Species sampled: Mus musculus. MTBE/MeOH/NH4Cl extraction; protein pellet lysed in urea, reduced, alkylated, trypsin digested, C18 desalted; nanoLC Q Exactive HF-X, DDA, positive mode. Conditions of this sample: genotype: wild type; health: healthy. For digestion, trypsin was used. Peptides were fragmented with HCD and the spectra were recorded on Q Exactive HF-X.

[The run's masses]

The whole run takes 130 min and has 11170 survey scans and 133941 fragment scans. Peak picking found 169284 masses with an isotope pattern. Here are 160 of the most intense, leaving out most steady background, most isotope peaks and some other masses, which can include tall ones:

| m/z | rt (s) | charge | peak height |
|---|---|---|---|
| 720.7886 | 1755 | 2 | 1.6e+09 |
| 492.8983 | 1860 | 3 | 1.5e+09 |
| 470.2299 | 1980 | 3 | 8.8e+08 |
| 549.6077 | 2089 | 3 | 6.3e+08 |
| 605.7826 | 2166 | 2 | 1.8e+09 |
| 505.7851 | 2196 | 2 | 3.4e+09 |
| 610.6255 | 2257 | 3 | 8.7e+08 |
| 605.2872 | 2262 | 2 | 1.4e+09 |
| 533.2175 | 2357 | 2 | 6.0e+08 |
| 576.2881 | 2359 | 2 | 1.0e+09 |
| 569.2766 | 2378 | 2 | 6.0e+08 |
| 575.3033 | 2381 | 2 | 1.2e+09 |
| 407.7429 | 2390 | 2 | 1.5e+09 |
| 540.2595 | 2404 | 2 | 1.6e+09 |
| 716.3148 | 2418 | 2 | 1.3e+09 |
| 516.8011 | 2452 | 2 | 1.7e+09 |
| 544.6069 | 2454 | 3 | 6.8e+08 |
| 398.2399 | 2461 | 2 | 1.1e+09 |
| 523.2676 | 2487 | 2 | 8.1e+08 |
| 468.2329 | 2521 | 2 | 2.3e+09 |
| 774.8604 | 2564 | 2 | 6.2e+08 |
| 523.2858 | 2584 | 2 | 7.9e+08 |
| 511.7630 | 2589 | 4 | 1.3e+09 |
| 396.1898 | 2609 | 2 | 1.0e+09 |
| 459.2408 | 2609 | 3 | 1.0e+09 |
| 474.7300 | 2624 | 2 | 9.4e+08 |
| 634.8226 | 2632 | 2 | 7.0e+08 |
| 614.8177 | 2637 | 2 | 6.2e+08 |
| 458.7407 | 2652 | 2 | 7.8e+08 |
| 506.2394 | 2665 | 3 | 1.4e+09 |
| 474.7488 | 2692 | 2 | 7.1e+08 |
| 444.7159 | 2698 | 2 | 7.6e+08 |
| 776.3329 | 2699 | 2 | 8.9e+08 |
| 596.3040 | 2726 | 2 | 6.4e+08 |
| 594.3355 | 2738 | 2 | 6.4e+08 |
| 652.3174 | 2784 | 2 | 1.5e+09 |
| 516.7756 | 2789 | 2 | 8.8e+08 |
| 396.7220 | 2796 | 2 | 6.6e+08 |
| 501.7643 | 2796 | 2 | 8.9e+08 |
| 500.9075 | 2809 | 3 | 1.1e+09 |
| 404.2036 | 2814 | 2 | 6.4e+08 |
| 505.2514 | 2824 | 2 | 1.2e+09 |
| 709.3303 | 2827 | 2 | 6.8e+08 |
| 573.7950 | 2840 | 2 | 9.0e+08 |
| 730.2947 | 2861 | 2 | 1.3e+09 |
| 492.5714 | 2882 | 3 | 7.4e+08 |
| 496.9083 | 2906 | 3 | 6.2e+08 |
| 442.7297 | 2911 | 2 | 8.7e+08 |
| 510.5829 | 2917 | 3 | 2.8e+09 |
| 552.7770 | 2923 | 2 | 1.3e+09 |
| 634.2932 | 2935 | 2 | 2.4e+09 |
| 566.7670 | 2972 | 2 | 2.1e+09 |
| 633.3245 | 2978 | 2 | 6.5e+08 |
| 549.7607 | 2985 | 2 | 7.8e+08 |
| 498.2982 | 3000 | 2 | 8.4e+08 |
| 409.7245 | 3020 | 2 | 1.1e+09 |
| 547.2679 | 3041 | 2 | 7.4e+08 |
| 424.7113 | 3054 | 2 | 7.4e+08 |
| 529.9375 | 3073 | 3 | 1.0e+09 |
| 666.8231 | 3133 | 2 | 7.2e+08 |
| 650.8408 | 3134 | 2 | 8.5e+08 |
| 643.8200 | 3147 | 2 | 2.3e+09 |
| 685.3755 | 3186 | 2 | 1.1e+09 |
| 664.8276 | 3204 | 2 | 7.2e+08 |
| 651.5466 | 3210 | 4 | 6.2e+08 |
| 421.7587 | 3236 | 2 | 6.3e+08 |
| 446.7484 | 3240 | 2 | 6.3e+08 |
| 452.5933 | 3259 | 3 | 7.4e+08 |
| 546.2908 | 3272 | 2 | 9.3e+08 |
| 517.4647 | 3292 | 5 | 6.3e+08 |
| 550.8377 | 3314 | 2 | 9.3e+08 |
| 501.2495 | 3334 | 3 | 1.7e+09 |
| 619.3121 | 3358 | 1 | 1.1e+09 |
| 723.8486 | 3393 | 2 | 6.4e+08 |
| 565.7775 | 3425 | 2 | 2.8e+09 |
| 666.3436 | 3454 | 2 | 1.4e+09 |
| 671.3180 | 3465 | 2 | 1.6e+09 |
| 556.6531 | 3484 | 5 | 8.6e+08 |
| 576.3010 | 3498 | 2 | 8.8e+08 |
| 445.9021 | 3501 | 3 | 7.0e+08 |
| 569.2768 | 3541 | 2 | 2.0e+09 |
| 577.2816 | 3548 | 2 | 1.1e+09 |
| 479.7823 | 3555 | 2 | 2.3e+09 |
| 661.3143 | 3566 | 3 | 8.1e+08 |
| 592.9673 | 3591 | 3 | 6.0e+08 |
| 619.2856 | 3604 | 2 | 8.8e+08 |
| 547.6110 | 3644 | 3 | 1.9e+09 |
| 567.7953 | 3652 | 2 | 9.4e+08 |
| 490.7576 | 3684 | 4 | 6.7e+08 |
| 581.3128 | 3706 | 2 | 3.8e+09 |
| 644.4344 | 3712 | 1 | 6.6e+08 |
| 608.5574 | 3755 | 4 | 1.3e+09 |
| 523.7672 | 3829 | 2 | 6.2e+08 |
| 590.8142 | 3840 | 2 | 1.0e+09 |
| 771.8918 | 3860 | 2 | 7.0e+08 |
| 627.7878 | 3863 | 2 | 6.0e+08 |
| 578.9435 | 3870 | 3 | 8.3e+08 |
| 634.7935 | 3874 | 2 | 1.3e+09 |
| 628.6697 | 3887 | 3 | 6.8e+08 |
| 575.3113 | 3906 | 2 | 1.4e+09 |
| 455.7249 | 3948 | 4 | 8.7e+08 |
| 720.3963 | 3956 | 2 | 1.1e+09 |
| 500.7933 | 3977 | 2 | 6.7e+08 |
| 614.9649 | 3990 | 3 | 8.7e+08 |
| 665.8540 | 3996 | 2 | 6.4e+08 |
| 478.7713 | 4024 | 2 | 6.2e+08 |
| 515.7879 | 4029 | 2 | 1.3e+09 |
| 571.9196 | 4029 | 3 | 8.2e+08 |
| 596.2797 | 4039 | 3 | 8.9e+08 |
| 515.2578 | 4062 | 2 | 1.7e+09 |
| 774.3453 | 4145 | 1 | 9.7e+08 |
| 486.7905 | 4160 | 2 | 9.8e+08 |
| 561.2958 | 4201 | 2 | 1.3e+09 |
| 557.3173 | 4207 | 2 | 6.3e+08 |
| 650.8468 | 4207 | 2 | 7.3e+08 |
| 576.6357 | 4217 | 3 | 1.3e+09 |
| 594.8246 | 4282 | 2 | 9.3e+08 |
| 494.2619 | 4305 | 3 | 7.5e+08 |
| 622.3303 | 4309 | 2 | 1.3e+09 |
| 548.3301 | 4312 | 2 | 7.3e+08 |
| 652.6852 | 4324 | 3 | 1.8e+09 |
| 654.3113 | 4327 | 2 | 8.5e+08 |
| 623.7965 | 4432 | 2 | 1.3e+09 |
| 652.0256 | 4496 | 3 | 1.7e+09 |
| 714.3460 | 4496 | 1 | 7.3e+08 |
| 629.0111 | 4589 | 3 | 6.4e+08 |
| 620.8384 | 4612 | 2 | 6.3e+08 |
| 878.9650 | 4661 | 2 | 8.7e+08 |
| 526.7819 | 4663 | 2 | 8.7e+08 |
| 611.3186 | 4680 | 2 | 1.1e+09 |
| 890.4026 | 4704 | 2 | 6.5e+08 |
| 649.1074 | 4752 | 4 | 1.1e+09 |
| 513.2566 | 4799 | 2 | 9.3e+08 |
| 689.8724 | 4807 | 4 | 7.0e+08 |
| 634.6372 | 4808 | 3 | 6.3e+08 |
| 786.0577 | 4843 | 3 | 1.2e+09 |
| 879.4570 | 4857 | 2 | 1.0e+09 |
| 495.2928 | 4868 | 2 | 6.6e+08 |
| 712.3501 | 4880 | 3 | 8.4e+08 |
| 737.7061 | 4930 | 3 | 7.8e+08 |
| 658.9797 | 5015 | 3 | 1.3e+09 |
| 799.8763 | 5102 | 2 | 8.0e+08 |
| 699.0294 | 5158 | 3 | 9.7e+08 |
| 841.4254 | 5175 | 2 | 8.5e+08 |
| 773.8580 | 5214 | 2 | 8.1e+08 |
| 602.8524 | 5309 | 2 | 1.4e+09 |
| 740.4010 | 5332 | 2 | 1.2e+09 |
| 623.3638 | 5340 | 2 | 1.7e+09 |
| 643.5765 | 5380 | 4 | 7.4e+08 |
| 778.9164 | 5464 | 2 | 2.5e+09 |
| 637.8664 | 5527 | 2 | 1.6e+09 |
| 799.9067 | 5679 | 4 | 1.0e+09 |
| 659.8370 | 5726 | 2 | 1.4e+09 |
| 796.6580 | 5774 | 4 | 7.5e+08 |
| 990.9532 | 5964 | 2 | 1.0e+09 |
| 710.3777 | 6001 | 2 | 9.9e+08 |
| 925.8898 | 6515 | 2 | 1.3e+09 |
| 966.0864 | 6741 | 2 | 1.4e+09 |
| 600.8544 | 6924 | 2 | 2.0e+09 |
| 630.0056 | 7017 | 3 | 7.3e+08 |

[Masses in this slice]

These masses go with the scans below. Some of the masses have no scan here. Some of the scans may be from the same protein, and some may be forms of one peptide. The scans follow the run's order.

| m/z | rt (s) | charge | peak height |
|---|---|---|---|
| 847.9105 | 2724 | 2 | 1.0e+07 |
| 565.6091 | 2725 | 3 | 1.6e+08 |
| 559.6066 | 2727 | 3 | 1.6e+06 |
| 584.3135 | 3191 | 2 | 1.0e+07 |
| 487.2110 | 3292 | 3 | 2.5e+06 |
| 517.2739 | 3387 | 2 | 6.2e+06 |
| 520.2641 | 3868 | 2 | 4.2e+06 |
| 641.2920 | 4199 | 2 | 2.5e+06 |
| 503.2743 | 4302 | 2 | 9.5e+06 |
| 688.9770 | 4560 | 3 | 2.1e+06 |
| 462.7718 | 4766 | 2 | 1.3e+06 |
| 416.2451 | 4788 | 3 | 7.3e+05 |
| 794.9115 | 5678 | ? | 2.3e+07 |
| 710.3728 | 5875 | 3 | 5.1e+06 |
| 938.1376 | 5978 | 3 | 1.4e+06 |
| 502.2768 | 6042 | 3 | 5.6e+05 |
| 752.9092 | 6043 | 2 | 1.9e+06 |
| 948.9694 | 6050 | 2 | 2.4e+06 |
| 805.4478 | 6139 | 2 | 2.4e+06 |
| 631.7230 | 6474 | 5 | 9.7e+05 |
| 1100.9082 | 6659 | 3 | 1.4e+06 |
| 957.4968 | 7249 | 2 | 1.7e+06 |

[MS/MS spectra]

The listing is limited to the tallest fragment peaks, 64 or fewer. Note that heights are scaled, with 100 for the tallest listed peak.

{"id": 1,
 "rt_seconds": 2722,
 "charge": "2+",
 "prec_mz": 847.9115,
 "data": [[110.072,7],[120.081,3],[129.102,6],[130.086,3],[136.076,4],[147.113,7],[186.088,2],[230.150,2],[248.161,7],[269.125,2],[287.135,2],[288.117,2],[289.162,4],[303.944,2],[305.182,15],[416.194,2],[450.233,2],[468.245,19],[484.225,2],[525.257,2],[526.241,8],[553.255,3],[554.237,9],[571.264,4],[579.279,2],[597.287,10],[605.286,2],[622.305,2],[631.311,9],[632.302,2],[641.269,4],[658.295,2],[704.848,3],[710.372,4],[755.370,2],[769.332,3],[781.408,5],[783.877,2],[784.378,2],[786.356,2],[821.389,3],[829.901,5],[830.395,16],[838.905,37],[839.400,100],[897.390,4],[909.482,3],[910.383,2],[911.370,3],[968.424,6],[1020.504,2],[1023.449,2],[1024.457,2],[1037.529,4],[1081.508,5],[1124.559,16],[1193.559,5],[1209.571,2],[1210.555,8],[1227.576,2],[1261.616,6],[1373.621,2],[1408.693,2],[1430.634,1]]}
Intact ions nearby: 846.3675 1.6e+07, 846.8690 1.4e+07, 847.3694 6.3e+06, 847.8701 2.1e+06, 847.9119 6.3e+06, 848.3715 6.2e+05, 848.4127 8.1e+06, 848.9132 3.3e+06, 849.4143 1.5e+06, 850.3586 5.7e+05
Identified fragments:
m/z 147.113: y1 +K
m/z 248.161: y2 +T
m/z 305.182: y3 +G
m/z 468.245: y4 +Y
m/z 597.287: y5 +E
m/z 710.372: y6 +L
m/z 781.408: y7 +A
m/z 1037.529: y9 +QQ
m/z 1124.559: y10 +S
m/z 1261.616: y11 +H
m/z 631.311: y11²⁺
m/z 1408.693: y12 +F
m/z 704.848: y12²⁺
m/z 755.370: y13²⁺ +T
m/z 783.877: y14²⁺ +G
m/z 186.088: b2 +QG
m/z 287.135: b3 +T
m/z 571.264: b5 +FH
m/z 658.295: b6 +S
m/z 786.356: b7 +Q
m/z 1227.576: b11
m/z 129.102: y1-H2O
m/z 130.086: y1-NH3
m/z 230.150: y2-H2O
m/z 450.233: y4-H2O
m/z 579.279: y5-H2O
m/z 1020.504: y9-NH3
m/z 622.305: y11-H2O²⁺
m/z 269.125: b3-H2O
m/z 416.194: b4-H2O
m/z 553.255: b5-H2O
m/z 554.237: b5-NH3
m/z 641.269: b6-NH3
m/z 769.332: b7-NH3
m/z 897.390: b8-NH3
m/z 968.424: b9-NH3
m/z 484.225: b9-H2O²⁺
m/z 1081.508: b10-NH3
m/z 1209.571: b11-H2O
m/z 1210.555: b11-NH3
m/z 605.286: b11-H2O²⁺
m/z 1373.621: b12-NH3
m/z 1430.634: b13-NH3
m/z 838.905: prec-H2O²⁺
m/z 839.400: prec-NH3²⁺
m/z 110.072: immonium H
m/z 120.081: immonium F
m/z 136.076: immonium Y
m/z 784.378: y14²⁺ M+1
Best candidate: QGTFHSQQALEYGTK - 99%
Source protein: Succinate--CoA ligase [ADP/GDP-forming] subunit alpha, mitochondrial (Suclg1, Q9WUM5)

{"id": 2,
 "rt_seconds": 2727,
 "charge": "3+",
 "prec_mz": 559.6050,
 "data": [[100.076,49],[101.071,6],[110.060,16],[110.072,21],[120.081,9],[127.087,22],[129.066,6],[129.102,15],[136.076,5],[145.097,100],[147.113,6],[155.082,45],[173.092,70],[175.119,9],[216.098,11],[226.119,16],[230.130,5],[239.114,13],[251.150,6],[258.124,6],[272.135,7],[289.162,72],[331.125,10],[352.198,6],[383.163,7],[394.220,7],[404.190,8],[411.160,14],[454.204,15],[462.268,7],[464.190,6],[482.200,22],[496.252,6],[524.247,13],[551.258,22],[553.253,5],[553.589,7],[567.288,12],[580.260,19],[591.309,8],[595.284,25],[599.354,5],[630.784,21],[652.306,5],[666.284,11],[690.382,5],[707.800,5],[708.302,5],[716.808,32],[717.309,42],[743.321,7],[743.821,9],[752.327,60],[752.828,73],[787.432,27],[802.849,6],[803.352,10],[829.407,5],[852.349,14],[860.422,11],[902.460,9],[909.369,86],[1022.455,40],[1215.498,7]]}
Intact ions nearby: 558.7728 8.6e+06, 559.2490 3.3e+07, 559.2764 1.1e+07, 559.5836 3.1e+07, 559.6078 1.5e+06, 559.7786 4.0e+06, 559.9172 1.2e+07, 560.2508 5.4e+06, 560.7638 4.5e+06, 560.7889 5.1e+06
Identified fragments: no assignments
Best candidate: unidentified

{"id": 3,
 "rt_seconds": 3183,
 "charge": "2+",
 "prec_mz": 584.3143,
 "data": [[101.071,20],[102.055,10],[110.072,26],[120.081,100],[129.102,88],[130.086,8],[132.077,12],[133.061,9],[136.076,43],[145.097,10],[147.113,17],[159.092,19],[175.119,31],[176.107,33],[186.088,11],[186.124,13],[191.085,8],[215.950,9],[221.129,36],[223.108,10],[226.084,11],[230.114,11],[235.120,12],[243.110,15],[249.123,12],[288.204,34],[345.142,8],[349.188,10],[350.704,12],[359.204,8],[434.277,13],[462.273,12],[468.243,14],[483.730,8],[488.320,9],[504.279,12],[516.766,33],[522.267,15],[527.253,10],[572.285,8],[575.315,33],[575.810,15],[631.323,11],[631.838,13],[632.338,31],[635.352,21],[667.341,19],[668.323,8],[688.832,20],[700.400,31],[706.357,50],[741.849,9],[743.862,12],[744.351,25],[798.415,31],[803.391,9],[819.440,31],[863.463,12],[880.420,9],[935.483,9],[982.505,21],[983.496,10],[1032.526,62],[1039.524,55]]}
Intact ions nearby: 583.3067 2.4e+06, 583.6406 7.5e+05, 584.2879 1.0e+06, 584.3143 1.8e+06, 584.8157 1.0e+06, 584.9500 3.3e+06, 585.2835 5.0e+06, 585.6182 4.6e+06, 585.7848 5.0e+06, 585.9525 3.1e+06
Identified fragments:
m/z 175.119: y1 +R
m/z 288.204: y2 +L
m/z 504.279: y4 +SE
m/z 575.315: y5 +A
m/z 706.357: y6 +M
m/z 819.440: y7 +I
m/z 982.505: y8 +Y
m/z 1039.524: y9 +G
m/z 186.124: b2 +KG
m/z 349.188: b3 +Y
m/z 462.273: b4 +I
m/z 880.420: b8
m/z 434.277: a4
m/z 102.055: immonium E
m/z 136.076: immonium Y
Best candidate: KGYIMASELR - 99%
Source protein: Calmodulin-like protein 4 (Calml4, Q91WQ9)

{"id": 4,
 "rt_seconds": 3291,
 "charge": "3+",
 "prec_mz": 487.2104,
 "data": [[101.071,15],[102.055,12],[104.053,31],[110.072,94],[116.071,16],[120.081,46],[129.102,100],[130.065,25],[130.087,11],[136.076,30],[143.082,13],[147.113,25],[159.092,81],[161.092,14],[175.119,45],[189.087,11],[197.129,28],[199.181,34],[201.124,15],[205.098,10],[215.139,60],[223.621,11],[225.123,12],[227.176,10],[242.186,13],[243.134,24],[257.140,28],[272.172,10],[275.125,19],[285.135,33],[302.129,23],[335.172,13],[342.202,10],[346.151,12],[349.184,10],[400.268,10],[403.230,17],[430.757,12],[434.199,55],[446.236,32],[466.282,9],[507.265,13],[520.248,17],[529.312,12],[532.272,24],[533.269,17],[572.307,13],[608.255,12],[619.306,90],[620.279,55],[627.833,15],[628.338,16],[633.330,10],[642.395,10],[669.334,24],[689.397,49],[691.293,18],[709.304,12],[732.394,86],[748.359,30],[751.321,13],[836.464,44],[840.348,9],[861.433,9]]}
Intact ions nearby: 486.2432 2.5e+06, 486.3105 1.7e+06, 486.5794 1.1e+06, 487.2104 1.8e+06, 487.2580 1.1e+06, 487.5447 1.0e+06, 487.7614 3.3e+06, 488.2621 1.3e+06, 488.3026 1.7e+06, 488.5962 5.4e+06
Identified fragments:
m/z 175.119: y1 +R
m/z 434.199: y4 +GSD
m/z 620.279: y5 +W
m/z 751.321: y6 +M
m/z 275.125: b2 +HH
m/z 608.255: b5 +EGF
m/z 709.304: b6 +T
m/z 840.348: b7 +M
m/z 302.129: y5-NH3²⁺
m/z 691.293: b6-H2O
m/z 346.151: b6-H2O²⁺
m/z 102.055: immonium E
m/z 104.053: immonium M
m/z 110.072: immonium H
m/z 120.081: immonium F
m/z 159.092: immonium W
Best candidate: HHEGFTMWGSDR - 99%
Source protein: Plasma alpha-L-fucosidase (Fuca2, Q99KR8)

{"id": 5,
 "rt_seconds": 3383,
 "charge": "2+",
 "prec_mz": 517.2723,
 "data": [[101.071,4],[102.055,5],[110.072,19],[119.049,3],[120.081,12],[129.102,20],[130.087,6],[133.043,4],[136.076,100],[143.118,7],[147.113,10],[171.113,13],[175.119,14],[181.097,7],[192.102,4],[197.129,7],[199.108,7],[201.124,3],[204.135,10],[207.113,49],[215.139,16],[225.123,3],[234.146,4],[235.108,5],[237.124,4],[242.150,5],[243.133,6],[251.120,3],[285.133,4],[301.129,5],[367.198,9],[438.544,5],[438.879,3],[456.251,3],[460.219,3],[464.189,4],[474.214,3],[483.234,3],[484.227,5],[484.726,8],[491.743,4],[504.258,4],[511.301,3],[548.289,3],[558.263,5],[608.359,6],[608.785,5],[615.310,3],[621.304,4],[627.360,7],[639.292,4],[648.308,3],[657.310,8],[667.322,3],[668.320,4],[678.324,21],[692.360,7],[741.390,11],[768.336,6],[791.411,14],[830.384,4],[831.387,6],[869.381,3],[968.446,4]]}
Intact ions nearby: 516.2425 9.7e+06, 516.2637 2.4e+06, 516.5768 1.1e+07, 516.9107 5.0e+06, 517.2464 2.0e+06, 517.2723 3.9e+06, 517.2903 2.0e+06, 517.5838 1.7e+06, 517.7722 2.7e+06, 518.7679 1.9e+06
Identified fragments:
m/z 147.113: y1 +K
m/z 234.146: y2 +S
m/z 621.304: y5 +NC(cam)L
m/z 678.324: y6 +G
m/z 791.411: y7 +L
m/z 243.133: b2 +EL
m/z 129.102: y1-H2O
m/z 130.087: y1-NH3
m/z 225.123: b2-H2O
m/z 102.055: a1
m/z 215.139: a2
m/z 133.043: immonium C(cam)
Best candidate: ELLGNC(cam)LSK - 99%
Source protein: Rab15 effector protein (Rep15, Q9D7T1)
Likely co-fragmented peptide: AYPTFHYYHYGK [z=3] - y2 204.135, b2 235.108, y3 367.198, y4 504.258, y5 667.322, y6 830.384

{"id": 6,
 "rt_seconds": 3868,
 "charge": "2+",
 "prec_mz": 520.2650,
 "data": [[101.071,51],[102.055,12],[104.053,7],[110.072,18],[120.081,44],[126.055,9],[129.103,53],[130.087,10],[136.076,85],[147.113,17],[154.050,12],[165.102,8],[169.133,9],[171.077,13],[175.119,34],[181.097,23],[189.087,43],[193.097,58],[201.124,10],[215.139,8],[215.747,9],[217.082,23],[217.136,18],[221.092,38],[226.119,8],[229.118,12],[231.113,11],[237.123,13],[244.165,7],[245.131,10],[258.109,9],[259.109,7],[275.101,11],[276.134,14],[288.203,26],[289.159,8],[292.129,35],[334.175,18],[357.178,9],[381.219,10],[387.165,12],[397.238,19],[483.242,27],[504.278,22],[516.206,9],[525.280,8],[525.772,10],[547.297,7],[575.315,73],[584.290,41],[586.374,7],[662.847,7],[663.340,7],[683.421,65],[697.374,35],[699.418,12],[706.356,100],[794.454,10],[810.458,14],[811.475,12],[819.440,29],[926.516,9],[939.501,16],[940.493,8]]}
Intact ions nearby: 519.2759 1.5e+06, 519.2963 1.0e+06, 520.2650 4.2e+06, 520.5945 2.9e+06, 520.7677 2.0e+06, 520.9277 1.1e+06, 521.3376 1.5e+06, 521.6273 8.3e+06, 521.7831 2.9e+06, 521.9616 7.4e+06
Relative to scan 3, this peptide measures about 128.10 Da lighter. Recurring here: scan 3's y1, y2, y4, y5, y6 and y7. Moved by the same mass: that scan's b3 to 221.092 (b2 here), b4 to 334.175 (b3 here).
Identified fragments:
m/z 175.119: y1 +R
m/z 288.203: y2 +L
m/z 504.278: y4 +SE
m/z 575.315: y5 +A
m/z 706.356: y6 +M
m/z 819.440: y7 +I
m/z 221.092: b2 +GY
m/z 334.175: b3 +I
m/z 483.242: y8-NH3²⁺
m/z 193.097: a2
m/z 102.055: immonium E
m/z 104.053: immonium M
m/z 136.076: immonium Y
Best candidate: GYIMASELR - 99%
Source protein: Calmodulin-like protein 4 (Calml4, Q91WQ9)

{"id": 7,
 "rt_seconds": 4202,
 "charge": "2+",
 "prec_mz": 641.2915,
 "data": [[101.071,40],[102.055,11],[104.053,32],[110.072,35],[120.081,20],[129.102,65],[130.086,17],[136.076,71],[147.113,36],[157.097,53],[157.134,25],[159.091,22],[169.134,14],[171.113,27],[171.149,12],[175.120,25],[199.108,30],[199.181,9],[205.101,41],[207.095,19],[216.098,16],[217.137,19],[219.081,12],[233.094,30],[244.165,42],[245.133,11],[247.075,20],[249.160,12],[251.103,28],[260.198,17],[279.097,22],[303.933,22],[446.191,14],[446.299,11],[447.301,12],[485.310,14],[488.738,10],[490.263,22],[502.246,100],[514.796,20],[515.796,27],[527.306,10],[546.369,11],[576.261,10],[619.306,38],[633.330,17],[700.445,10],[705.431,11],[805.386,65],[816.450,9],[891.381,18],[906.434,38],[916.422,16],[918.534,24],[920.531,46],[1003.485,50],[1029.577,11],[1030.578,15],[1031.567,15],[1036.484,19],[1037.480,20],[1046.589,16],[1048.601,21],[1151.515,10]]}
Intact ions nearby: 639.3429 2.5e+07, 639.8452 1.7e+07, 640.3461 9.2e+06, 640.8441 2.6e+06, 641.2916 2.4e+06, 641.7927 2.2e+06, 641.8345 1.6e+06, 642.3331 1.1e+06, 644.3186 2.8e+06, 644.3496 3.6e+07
Identified fragments:
m/z 175.120: y1 +R
m/z 490.263: y4 +SLD
m/z 619.306: y5 +E
m/z 805.386: y6 +W
m/z 906.434: y7 +T
m/z 1003.485: y8 +P
m/z 502.246: y8²⁺
m/z 279.097: b2 +YD
m/z 251.103: a2
m/z 102.055: immonium E
m/z 136.076: immonium Y
m/z 159.091: immonium W
Best candidate: YDPTWESLDR - 99%
Source protein: Plasma alpha-L-fucosidase (Fuca2, Q99KR8)

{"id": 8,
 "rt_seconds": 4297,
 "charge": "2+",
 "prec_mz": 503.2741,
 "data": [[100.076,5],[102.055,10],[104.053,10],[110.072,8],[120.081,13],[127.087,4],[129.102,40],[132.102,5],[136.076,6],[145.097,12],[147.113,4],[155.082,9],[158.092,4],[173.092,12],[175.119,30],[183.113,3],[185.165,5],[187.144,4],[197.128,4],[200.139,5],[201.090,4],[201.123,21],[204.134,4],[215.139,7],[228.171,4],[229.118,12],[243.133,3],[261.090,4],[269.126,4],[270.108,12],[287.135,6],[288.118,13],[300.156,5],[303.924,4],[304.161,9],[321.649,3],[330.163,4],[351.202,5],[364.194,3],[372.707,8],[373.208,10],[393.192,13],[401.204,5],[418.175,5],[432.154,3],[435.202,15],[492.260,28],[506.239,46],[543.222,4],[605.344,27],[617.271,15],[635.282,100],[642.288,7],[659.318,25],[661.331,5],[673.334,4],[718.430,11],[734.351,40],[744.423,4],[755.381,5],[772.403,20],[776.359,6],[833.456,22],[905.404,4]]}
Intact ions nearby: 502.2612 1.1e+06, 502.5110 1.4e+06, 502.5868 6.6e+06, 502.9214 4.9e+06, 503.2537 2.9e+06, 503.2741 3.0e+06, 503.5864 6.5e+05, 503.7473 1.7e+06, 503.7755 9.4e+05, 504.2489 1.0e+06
Identified fragments:
m/z 175.119: y1 +R
m/z 393.192: y3 +SM
m/z 492.260: y4 +V
m/z 605.344: y5 +L
m/z 718.430: y6 +L
m/z 833.456: y7 +D
m/z 173.092: b2 +AT
m/z 288.118: b3 +D
m/z 401.204: b4 +L
m/z 158.092: y1-NH3
m/z 351.202: y6-NH3²⁺
m/z 155.082: b2-H2O
m/z 270.108: b3-H2O
m/z 145.097: a2
m/z 373.208: a4
m/z 104.053: immonium M
Best candidate: ATDLLVSMR - 99%
Source protein: Calmodulin-like protein 4 (Calml4, Q91WQ9)
Likely co-fragmented peptide: VKEGMNIVEAMER [z=3] - b2 228.171, y2 304.161, y3 435.202, y4 506.239, y5 635.282, b6 659.318, y6 734.351, b7 772.403

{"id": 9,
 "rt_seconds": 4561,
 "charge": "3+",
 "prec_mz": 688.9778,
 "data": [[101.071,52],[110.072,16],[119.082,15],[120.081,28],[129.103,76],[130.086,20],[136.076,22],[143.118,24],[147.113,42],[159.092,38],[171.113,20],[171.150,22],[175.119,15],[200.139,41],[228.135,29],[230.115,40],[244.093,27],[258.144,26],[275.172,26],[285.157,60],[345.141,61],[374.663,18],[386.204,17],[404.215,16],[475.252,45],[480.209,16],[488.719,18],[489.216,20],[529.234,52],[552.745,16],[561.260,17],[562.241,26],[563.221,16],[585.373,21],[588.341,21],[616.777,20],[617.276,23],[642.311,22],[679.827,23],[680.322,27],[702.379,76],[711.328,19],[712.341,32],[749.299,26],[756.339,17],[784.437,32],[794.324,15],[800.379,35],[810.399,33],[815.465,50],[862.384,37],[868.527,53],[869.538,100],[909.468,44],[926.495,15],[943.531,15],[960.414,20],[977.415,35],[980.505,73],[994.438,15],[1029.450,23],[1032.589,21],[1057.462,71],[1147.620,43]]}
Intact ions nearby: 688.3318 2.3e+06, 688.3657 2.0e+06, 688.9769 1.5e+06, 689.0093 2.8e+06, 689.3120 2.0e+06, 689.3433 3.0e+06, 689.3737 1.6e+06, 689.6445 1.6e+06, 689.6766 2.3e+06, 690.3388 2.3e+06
Identified fragments:
m/z 147.113: y1 +K
m/z 642.311: y6
m/z 800.379: y8 +SA
m/z 960.414: y9 +C(cam)
m/z 1057.462: y10 +P
m/z 529.234: y10²⁺
m/z 794.324: b6
m/z 129.103: y1-H2O
m/z 130.086: y1-NH3
m/z 404.215: y4-H2O
m/z 617.276: b5-NH3
m/z 120.081: immonium F
m/z 136.076: immonium Y
Best candidate: GDKWFC(cam)ITPC(cam)SAGYSTSK - 90%
Source protein: Mucin 17, cell surface associated (Muc17, E9PWP7)
Likely co-fragmented peptide: GINIAVVNYETGK [z=2] - b2 171.113, b3 285.157, y6 711.328, y7 810.399, y8 909.468, y9 980.505

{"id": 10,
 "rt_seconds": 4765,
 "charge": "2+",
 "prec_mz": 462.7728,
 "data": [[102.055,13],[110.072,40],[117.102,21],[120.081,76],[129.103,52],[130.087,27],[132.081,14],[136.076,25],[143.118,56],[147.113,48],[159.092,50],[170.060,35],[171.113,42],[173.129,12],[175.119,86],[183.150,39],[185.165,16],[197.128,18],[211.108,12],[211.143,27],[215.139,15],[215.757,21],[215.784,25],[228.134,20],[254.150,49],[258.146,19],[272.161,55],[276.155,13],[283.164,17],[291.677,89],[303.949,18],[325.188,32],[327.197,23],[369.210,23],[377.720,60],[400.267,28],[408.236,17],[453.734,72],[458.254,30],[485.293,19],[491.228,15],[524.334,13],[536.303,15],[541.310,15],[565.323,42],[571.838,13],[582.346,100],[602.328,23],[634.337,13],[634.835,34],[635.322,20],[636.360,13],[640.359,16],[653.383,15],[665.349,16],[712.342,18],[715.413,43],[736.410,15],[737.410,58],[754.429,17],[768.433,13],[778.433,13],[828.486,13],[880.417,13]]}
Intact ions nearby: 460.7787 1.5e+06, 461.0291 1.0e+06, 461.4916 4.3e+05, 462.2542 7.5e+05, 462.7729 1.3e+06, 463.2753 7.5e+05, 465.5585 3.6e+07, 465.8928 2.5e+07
Identified fragments:
m/z 175.119: y1 +R
m/z 485.293: y4 +PGR
m/z 582.346: y5 +P
m/z 291.677: y5²⁺
m/z 653.383: y6 +A
m/z 327.197: y6²⁺
m/z 754.429: y7 +T
m/z 377.720: y7²⁺
m/z 171.113: b2 +GI
m/z 272.161: b3 +T
m/z 565.323: y5-NH3
m/z 283.164: y5-NH3²⁺
m/z 636.360: y6-NH3
m/z 737.410: y7-NH3
m/z 369.210: y7-NH3²⁺
m/z 254.150: b3-H2O
m/z 325.188: b4-H2O
m/z 143.118: a2
m/z 197.128: internal-IT-H2O
m/z 215.139: internal-IT
m/z 408.236: internal-PPGR
Best candidate: GITAPPGRR - 99%
Source protein: Succinate--CoA ligase [ADP/GDP-forming] subunit alpha, mitochondrial (Suclg1, Q9WUM5)

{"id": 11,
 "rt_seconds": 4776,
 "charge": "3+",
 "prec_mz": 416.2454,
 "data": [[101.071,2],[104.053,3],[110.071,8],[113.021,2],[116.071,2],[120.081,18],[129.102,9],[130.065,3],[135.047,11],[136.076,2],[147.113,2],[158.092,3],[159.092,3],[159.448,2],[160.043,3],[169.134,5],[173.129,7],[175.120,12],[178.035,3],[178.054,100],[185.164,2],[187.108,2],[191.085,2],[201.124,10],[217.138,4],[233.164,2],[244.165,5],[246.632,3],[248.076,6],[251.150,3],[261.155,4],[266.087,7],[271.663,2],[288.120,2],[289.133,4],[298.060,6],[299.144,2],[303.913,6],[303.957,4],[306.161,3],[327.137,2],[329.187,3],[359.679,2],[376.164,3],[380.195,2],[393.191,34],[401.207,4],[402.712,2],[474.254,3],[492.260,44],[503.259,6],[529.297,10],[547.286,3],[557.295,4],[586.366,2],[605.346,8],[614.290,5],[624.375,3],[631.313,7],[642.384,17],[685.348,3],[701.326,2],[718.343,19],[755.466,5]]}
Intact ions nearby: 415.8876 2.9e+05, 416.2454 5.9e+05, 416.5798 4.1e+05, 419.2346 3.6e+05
Compared with scan 8, the neutral mass is about 241.18 Da heavier. Recurring here: that scan's y1, y3, y4 and y5. Shifted by that mass: that scan's b3 to 529.297 (b5 here), b4 to 642.384 (b6 here).
Identified fragments:
m/z 175.120: y1 +R
m/z 306.161: y2 +M
m/z 393.191: y3 +S
m/z 492.260: y4 +V
m/z 246.632: y4²⁺
m/z 605.346: y5 +L
m/z 529.297: b5
m/z 642.384: b6 +L
m/z 755.466: b7 +L
m/z 158.092: y1-NH3
m/z 289.133: y2-NH3
m/z 376.164: y3-NH3
m/z 474.254: y4-H2O
m/z 624.375: b6-H2O
m/z 288.120: internal-ATD
m/z 104.053: immonium M
Best candidate: IKATDLLVSMR - 99%
Source protein: Calmodulin-like protein 4 (Calml4, Q91WQ9)

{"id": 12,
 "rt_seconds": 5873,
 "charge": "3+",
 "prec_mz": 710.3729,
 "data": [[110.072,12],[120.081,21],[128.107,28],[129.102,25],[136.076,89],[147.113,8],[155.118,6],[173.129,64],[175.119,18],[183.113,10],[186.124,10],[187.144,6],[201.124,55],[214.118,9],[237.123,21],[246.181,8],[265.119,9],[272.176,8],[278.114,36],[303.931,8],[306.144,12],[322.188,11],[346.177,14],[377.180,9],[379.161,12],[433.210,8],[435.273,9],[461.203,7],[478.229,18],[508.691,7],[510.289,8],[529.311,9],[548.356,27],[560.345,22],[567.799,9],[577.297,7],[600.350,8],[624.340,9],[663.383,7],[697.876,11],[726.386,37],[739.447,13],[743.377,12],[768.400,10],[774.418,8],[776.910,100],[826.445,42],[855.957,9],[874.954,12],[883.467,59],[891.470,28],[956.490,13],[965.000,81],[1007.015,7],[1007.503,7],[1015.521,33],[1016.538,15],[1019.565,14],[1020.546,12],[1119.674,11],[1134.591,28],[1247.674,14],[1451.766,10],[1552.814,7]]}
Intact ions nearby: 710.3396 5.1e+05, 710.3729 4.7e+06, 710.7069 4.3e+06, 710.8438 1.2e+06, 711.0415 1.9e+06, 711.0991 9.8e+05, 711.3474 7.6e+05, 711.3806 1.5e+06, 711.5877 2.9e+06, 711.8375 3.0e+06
Identified fragments:
m/z 175.119: y1 +R
m/z 322.188: y2 +F
m/z 435.273: y3 +L
m/z 548.356: y4 +L
m/z 663.383: y5 +D
m/z 891.470: y7 +NN
m/z 1019.565: y8 +K
m/z 510.289: y8²⁺
m/z 1134.591: y9 +D
m/z 567.799: y9²⁺
m/z 1247.674: y10 +I
m/z 624.340: y10²⁺
m/z 697.876: y11²⁺ +F
m/z 1451.766: y12 +G
m/z 726.386: y12²⁺
m/z 1552.814: y13 +T
m/z 776.910: y13²⁺
m/z 826.445: y14²⁺ +V
m/z 883.467: y15²⁺ +N
m/z 965.000: y16²⁺ +Y
m/z 1015.521: y17²⁺ +T
m/z 201.124: b2 +VT
m/z 478.229: b4 +YN
m/z 577.297: b5 +V
m/z 768.400: y13-NH3²⁺
m/z 874.954: y15-NH3²⁺
m/z 956.490: y16-NH3²⁺
m/z 1007.015: y17-NH3²⁺
m/z 183.113: b2-H2O
m/z 346.177: b3-H2O
m/z 461.203: b4-NH3
m/z 173.129: a2
m/z 186.124: internal-NV-CO
m/z 214.118: internal-NV
m/z 237.123: internal-TY-CO
m/z 265.119: internal-TY
m/z 278.114: internal-YN
m/z 306.144: internal-TGF
m/z 377.180: internal-YNV
m/z 379.161: internal-TYN
m/z 433.210: internal-GFID
m/z 120.081: immonium F
m/z 136.076: immonium Y
Best candidate: VTYNVTGFIDKNNDLLFR - 99%
Source protein: Unconventional myosin-Ia (Myo1a, O88329)

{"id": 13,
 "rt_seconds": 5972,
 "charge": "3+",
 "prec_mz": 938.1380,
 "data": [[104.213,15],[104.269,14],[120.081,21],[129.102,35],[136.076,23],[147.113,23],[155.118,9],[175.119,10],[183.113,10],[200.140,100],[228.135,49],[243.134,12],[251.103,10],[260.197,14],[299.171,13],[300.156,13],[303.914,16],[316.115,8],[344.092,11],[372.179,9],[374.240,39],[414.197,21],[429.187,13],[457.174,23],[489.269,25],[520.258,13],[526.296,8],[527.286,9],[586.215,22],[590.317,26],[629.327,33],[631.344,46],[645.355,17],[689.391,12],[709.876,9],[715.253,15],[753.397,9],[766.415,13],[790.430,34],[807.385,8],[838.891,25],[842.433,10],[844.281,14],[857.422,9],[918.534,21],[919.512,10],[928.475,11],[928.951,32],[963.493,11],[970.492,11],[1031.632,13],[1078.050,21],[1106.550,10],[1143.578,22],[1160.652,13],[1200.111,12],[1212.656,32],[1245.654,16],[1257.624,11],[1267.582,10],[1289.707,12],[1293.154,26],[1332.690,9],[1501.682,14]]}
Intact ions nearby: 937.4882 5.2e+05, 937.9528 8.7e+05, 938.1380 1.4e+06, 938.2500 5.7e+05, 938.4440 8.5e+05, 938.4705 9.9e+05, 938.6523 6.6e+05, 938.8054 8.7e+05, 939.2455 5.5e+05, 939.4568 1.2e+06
Identified fragments:
m/z 631.344: y6
m/z 1212.656: y11
m/z 963.493: y18²⁺
m/z 1078.050: y20²⁺ +TQ
m/z 1143.578: y21²⁺ +M
m/z 1200.111: y22²⁺ +L
m/z 1257.624: y23²⁺ +D
m/z 1293.154: y24²⁺ +A
m/z 228.135: b2 +NI
m/z 299.171: b3 +A
m/z 414.197: b4 +D
m/z 527.286: b5 +L
m/z 200.140: a2
m/z 300.156: internal-IAD
m/z 372.179: internal-EEL
m/z 526.296: internal-PTAQK
Best candidate: NIADLMTQAGVEELDPENKIPTAQKS - 90%
Source protein: Heat shock factor-binding protein 1 (Hsbp1, Q9CQZ1)

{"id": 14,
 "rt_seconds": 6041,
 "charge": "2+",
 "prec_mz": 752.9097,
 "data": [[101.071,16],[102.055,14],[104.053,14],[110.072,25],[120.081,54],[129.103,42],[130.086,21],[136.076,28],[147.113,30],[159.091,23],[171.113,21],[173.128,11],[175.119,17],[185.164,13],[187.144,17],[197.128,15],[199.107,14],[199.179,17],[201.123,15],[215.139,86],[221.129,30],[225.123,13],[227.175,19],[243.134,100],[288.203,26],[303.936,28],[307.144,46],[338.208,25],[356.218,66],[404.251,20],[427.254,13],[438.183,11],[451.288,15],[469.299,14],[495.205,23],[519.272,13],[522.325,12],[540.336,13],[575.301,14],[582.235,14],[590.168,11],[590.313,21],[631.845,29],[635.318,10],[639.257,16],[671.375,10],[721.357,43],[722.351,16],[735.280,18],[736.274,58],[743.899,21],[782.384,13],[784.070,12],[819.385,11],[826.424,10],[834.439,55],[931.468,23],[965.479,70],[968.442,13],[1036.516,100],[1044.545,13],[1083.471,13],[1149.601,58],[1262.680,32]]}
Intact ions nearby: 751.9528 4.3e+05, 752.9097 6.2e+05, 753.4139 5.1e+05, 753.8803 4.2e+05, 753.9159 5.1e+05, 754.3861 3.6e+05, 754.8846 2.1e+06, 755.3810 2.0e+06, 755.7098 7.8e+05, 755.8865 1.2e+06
Identified fragments:
m/z 147.113: y1 +K
m/z 404.251: y3 +KE
m/z 519.272: y4 +D
m/z 590.313: y5 +A
m/z 721.357: y6 +M
m/z 834.439: y7 +L
m/z 965.479: y8 +M
m/z 1036.516: y9 +A
m/z 1149.601: y10 +L
m/z 575.301: y10²⁺
m/z 1262.680: y11 +L
m/z 631.845: y11²⁺
m/z 243.134: b2 +EI
m/z 356.218: b3 +L
m/z 469.299: b4 +L
m/z 540.336: b5 +A
m/z 671.375: b6 +M
m/z 129.103: y1-H2O
m/z 130.086: y1-NH3
m/z 225.123: b2-H2O
m/z 338.208: b3-H2O
m/z 451.288: b4-H2O
m/z 522.325: b5-H2O
m/z 102.055: a1
m/z 215.139: a2
m/z 743.899: prec-H2O²⁺
m/z 199.179: internal-IL-CO
m/z 227.175: internal-IL
m/z 104.053: immonium M
Best candidate: EILLAMLMADKEK - 99%
Source protein: Calmodulin-like protein 4 (Calml4, Q91WQ9)

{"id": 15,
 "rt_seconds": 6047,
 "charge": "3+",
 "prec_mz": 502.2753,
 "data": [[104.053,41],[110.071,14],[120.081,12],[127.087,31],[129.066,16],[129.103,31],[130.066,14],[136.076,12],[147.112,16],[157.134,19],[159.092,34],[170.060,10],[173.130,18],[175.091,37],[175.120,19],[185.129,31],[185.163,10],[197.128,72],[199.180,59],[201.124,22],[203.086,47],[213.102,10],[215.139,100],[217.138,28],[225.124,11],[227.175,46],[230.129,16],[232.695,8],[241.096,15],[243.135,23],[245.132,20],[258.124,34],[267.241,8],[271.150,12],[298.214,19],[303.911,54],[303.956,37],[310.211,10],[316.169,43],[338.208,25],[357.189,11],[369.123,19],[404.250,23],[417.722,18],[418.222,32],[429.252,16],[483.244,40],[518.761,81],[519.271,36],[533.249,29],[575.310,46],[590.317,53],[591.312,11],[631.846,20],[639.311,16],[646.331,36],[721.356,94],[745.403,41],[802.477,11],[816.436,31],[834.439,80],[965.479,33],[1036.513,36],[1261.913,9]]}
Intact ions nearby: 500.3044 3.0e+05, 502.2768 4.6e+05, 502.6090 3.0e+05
Same neutral mass as scan 14, at another charge and at about the same time. Shared peaks include scan 14's y4, y5, y6, y7, y8, y9, y10²⁺ and y11²⁺.
Identified fragments:
m/z 147.112: y1 +K
m/z 404.250: y3 +KE
m/z 519.271: y4 +D
m/z 590.317: y5 +A
m/z 721.356: y6 +M
m/z 834.439: y7 +L
m/z 417.722: y7²⁺
m/z 965.479: y8 +M
m/z 483.244: y8²⁺
m/z 1036.513: y9 +A
m/z 518.761: y9²⁺
m/z 575.310: y10²⁺ +L
m/z 631.846: y11²⁺ +L
m/z 243.135: b2 +EI
m/z 129.103: y1-H2O
m/z 130.066: y2-NH3²⁺
m/z 816.436: y7-H2O
m/z 225.124: b2-H2O
m/z 338.208: b3-H2O
m/z 215.139: a2
m/z 157.134: internal-LA-CO
m/z 175.091: internal-AM-CO
m/z 185.129: internal-LA
m/z 199.180: internal-IL-CO
m/z 203.086: internal-AM
m/z 217.138: internal-ML-CO
m/z 227.175: internal-IL
m/z 245.132: internal-ML
m/z 298.214: internal-LLA
m/z 316.169: internal-LAM
m/z 429.252: internal-LLAM
m/z 104.053: immonium M
Best candidate: EILLAMLMADKEK - 99%
Source protein: Calmodulin-like protein 4 (Calml4, Q91WQ9)

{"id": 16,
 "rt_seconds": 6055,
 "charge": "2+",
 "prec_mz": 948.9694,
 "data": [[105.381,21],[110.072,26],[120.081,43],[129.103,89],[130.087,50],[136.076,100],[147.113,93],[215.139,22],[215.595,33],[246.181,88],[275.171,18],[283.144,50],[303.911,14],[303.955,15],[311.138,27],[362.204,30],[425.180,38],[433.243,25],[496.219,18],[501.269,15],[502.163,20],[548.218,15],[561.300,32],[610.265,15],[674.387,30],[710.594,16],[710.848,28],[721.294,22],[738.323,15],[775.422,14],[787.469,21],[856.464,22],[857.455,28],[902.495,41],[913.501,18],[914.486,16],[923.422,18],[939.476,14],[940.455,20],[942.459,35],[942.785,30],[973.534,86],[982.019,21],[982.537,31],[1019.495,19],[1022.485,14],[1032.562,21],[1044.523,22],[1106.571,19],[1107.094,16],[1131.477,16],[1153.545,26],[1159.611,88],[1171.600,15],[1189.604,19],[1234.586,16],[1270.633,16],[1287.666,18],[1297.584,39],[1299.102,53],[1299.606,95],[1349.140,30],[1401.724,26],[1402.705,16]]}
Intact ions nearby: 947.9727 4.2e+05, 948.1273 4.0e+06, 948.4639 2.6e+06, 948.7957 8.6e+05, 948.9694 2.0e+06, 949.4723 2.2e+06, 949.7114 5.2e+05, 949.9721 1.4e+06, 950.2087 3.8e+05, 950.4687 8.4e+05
Identified fragments:
m/z 147.113: y1 +K
m/z 275.171: y3 +GA
m/z 362.204: y4 +S
m/z 433.243: y5 +A
m/z 561.300: y6 +Q
m/z 674.387: y7 +L
m/z 787.469: y8 +I
m/z 902.495: y9 +D
m/z 973.534: y10 +A
m/z 1159.611: y11 +W
m/z 1287.666: y12 +Q
m/z 1401.724: y13 +N
m/z 311.138: b2 +YF
m/z 425.180: b3 +N
m/z 496.219: b4 +A
m/z 610.265: b5 +N
m/z 738.323: b6 +Q
m/z 129.103: y1-H2O
m/z 130.087: y1-NH3
m/z 1270.633: y12-NH3
m/z 721.294: b6-NH3
m/z 283.144: a2
m/z 940.455: prec-NH3²⁺
m/z 120.081: immonium F
m/z 136.076: immonium Y
Best candidate: YFNANQWADILQASGAK - 99%
Source protein: Plasma alpha-L-fucosidase (Fuca2, Q99KR8)

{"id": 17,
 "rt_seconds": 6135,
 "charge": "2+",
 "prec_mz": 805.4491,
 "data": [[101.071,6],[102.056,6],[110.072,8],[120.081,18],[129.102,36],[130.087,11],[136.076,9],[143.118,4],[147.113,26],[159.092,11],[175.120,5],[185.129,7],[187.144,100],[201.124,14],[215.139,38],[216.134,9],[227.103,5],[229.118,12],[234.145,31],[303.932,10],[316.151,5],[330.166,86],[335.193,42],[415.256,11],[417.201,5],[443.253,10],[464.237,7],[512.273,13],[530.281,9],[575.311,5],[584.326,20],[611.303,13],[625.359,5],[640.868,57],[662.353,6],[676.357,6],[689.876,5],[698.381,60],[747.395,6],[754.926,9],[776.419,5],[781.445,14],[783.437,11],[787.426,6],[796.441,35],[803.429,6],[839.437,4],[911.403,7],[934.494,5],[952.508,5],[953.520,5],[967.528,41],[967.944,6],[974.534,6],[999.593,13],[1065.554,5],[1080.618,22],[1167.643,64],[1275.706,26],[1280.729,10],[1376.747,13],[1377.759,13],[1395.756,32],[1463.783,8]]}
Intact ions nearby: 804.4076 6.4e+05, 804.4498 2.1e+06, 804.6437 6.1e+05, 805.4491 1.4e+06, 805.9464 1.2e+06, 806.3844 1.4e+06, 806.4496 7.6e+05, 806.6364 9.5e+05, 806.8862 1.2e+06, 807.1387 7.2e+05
Identified fragments:
m/z 147.113: y1 +K
m/z 1080.618: y8
m/z 1167.643: y9 +S
m/z 584.326: y9²⁺
m/z 1280.729: y10 +I
m/z 640.868: y10²⁺
m/z 1395.756: y11 +D
m/z 698.381: y11²⁺
m/z 754.926: y12²⁺ +I
m/z 215.139: b2 +TI
m/z 330.166: b3 +D
m/z 443.253: b4 +I
m/z 530.281: b5 +S
m/z 1463.783: b12
m/z 129.102: y1-H2O
m/z 130.087: y1-NH3
m/z 1377.759: y11-H2O
m/z 689.876: y11-NH3²⁺
m/z 512.273: b5-H2O
m/z 187.144: a2
m/z 415.256: a4
m/z 796.441: prec-H2O²⁺
m/z 201.124: internal-IS
m/z 216.134: internal-KS
m/z 229.118: internal-ID
m/z 316.151: internal-DIS
m/z 101.071: immonium Q
m/z 136.076: immonium Y
m/z 159.092: immonium W
Best candidate: TIDISQKYWKSIK - 45%; else TIDIQSKYWKSIK - 25%; else TIDIQSKYWKISK - 5%
The order of two neighbouring residues is in doubt.

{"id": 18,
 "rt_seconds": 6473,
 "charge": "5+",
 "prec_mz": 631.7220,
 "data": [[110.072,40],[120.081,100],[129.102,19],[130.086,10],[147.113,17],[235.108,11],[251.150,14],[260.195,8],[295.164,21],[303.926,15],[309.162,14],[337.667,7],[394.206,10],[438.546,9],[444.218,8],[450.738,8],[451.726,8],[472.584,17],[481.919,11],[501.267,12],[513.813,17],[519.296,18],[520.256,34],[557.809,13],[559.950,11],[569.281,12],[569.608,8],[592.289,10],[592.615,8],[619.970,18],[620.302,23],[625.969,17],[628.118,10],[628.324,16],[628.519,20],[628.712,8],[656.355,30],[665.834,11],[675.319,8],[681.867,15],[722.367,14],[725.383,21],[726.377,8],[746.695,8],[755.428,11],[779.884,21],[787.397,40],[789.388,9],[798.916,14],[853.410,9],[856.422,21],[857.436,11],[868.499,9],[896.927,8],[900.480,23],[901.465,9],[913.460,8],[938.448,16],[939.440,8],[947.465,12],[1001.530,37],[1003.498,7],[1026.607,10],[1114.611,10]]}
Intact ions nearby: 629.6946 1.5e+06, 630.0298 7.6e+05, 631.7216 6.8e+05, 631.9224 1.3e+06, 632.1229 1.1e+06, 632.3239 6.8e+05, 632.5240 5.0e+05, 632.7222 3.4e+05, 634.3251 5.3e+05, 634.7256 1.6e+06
Identified fragments:
m/z 147.113: y1 +K
m/z 260.195: y2 +I
m/z 519.296: y4 +MQ
m/z 656.355: y5 +H
m/z 787.397: y6 +M
m/z 394.206: y6²⁺
m/z 900.480: y7 +I
m/z 450.738: y7²⁺
m/z 1001.530: y8 +T
m/z 501.267: y8²⁺
m/z 1114.611: y9 +L
m/z 557.809: y9²⁺
m/z 681.867: y11²⁺ +TF
m/z 725.383: y12²⁺ +S
m/z 798.916: y13²⁺ +F
m/z 856.422: y14²⁺ +D
m/z 251.150: b2 +HL
m/z 309.162: b5²⁺ +QTH
m/z 337.667: b6²⁺ +G
m/z 451.726: b8²⁺ +ID
m/z 665.834: b12²⁺
m/z 444.218: b12³⁺
m/z 722.367: b13²⁺ +L
m/z 481.919: b13³⁺
m/z 779.884: b14²⁺ +D
m/z 520.256: b14³⁺
m/z 853.410: b15²⁺ +F
m/z 569.281: b15³⁺
m/z 896.927: b16²⁺ +S
m/z 947.465: b17²⁺ +T
m/z 1003.498: b26³⁺
m/z 129.102: y1-H2O
m/z 130.086: y1-NH3
m/z 938.448: b17-H2O²⁺
m/z 628.118: prec-H2O⁵⁺
m/z 628.324: prec-NH3⁵⁺
m/z 235.108: internal-FS
m/z 110.072: immonium H
m/z 120.081: immonium F
Best candidate: HLQTHGIDKNGELDFSTFLTIMHMQIK - 99%
Source protein: Calmodulin-like protein 4 (Calml4, Q91WQ9)

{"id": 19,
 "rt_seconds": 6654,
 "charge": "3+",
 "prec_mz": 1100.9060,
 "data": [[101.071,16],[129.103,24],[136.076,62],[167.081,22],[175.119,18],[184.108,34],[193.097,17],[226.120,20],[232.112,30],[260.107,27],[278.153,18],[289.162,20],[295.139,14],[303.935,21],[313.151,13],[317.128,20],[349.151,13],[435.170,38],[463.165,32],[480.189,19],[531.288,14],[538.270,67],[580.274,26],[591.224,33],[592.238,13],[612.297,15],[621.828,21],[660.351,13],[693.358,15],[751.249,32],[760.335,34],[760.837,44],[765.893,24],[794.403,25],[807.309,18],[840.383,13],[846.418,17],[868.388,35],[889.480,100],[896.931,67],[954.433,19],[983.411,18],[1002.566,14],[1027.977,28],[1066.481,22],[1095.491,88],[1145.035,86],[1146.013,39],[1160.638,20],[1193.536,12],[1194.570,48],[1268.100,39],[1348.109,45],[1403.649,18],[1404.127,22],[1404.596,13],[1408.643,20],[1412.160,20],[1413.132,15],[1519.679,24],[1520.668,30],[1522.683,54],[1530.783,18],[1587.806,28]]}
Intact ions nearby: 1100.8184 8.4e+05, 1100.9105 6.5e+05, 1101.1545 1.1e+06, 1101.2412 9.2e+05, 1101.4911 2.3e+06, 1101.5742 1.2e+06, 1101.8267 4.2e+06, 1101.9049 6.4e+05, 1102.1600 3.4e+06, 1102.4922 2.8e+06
Identified fragments:
m/z 175.119: y1 +R
m/z 580.274: y4 +FEE
m/z 693.358: y5 +I
m/z 889.480: y7 +PV
m/z 1002.566: y8 +I
m/z 1160.638: y10 +GT
m/z 1530.783: y14
m/z 765.893: y14²⁺
m/z 1587.806: y15 +G
m/z 794.403: y15²⁺
m/z 621.828: b12²⁺
Best candidate: KLVETVAC(cam)GGNLLMNIGPTGDGTIPVIFEER - 90%
Source protein: Plasma alpha-L-fucosidase (Fuca2, Q99KR8)

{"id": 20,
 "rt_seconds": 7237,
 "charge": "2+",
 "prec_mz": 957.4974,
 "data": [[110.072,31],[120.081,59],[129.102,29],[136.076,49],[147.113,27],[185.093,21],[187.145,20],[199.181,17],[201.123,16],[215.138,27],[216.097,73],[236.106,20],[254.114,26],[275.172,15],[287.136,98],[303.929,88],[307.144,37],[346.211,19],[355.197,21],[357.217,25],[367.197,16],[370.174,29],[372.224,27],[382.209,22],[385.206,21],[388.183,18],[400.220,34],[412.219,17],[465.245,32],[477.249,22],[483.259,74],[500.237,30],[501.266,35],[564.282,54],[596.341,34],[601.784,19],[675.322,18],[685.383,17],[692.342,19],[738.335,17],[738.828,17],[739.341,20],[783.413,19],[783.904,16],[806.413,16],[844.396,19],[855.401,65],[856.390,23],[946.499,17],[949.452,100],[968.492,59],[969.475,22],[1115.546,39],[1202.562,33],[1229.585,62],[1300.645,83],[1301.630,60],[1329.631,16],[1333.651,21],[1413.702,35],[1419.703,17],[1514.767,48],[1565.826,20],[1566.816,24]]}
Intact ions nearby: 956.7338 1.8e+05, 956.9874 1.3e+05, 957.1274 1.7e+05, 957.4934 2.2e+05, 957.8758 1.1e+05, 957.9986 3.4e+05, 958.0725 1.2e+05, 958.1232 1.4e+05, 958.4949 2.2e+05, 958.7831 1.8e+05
Identified fragments:
m/z 147.113: y1 +K
m/z 275.172: y2 +Q
m/z 346.211: y3 +A
m/z 477.249: y4 +M
m/z 564.282: y5 +S
m/z 692.342: y6 +Q
m/z 855.401: y7 +Y
m/z 968.492: y8 +I
m/z 1115.546: y9 +F
m/z 1229.585: y10 +N
m/z 1300.645: y11 +A
m/z 1413.702: y12 +L
m/z 1514.767: y13 +T
m/z 216.097: b3 +SGA
m/z 287.136: b4 +A
m/z 400.220: b5 +L
m/z 501.266: b6 +T
m/z 685.383: b8 +LA
m/z 946.499: b10 +NF
m/z 129.102: y1-H2O
m/z 675.322: y6-NH3
m/z 382.209: b5-H2O
m/z 483.259: b6-H2O
m/z 596.341: b7-H2O
m/z 372.224: a5
m/z 187.145: internal-LT-CO
m/z 215.138: internal-LT
m/z 120.081: immonium F
m/z 136.076: immonium Y
Best candidate: SGAALTLANFIYQSMAQK - 99%
Source protein: Unconventional myosin-Ia (Myo1a, O88329)

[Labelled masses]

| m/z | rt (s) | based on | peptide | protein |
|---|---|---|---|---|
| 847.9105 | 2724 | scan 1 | QGTFHSQQALEYGTK | Suclg1 |
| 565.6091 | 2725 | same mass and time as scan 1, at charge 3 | QGTFHSQQALEYGTK | Suclg1 |
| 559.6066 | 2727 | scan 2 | unassigned | - |
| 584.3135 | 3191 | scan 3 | KGYIMASELR | Calml4 |
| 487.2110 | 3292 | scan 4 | HHEGFTMWGSDR | Fuca2 |
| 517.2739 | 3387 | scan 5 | ELLGNC(cam)LSK | Rep15 |
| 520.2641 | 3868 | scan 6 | GYIMASELR | Calml4 |
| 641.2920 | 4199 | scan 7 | YDPTWESLDR | Fuca2 |
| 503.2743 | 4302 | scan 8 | ATDLLVSMR | Calml4 |
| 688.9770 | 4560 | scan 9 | GDKWFC(cam)ITPC(cam)SAGYSTSK | Muc17 |
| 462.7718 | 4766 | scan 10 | GITAPPGRR | Suclg1 |
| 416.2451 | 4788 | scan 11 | IKATDLLVSMR | Calml4 |
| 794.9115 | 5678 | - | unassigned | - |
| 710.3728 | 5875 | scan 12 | VTYNVTGFIDKNNDLLFR | Myo1a |
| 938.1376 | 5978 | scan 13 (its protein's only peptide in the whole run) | NIADLMTQAGVEELDPENKIPTAQKS | Hsbp1 (rests on one peptide) |
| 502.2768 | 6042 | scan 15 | EILLAMLMADKEK | Calml4 |
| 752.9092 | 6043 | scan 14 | EILLAMLMADKEK | Calml4 |
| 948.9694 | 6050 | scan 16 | YFNANQWADILQASGAK | Fuca2 |
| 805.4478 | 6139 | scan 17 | TIDISQKYWKSIK (only a guess) | - |
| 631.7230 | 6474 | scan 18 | HLQTHGIDKNGELDFSTFLTIMHMQIK | Calml4 |
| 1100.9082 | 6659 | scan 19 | KLVETVAC(cam)GGNLLMNIGPTGDGTIPVIFEER | Fuca2 |
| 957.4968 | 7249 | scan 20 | SGAALTLANFIYQSMAQK | Myo1a |

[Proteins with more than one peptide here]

- Scans 1 and 10: 2 peptides of Succinate--CoA ligase [ADP/GDP-forming] subunit alpha, mitochondrial (Suclg1, Q9WUM5). These scans cover residues 67-81 and 288-296 of its 346 residues.
- Scans 3, 6, 8, 11, 14, 15 and 18: 6 peptides of Calmodulin-like protein 4 (Calml4, Q91WQ9). These scans cover residues 28-38, 52-78 and 85-107 of its 153 residues.
- Scans 4, 7, 16 and 19: 4 peptides of Plasma alpha-L-fucosidase (Fuca2, Q99KR8). These scans cover residues 28-37, 105-121, 129-140 and 316-346 of its 461 residues.
- Scans 12 and 20: 2 peptides of Unconventional myosin-Ia (Myo1a, O88329). These scans cover residues 512-529 and 769-786 of its 1043 residues.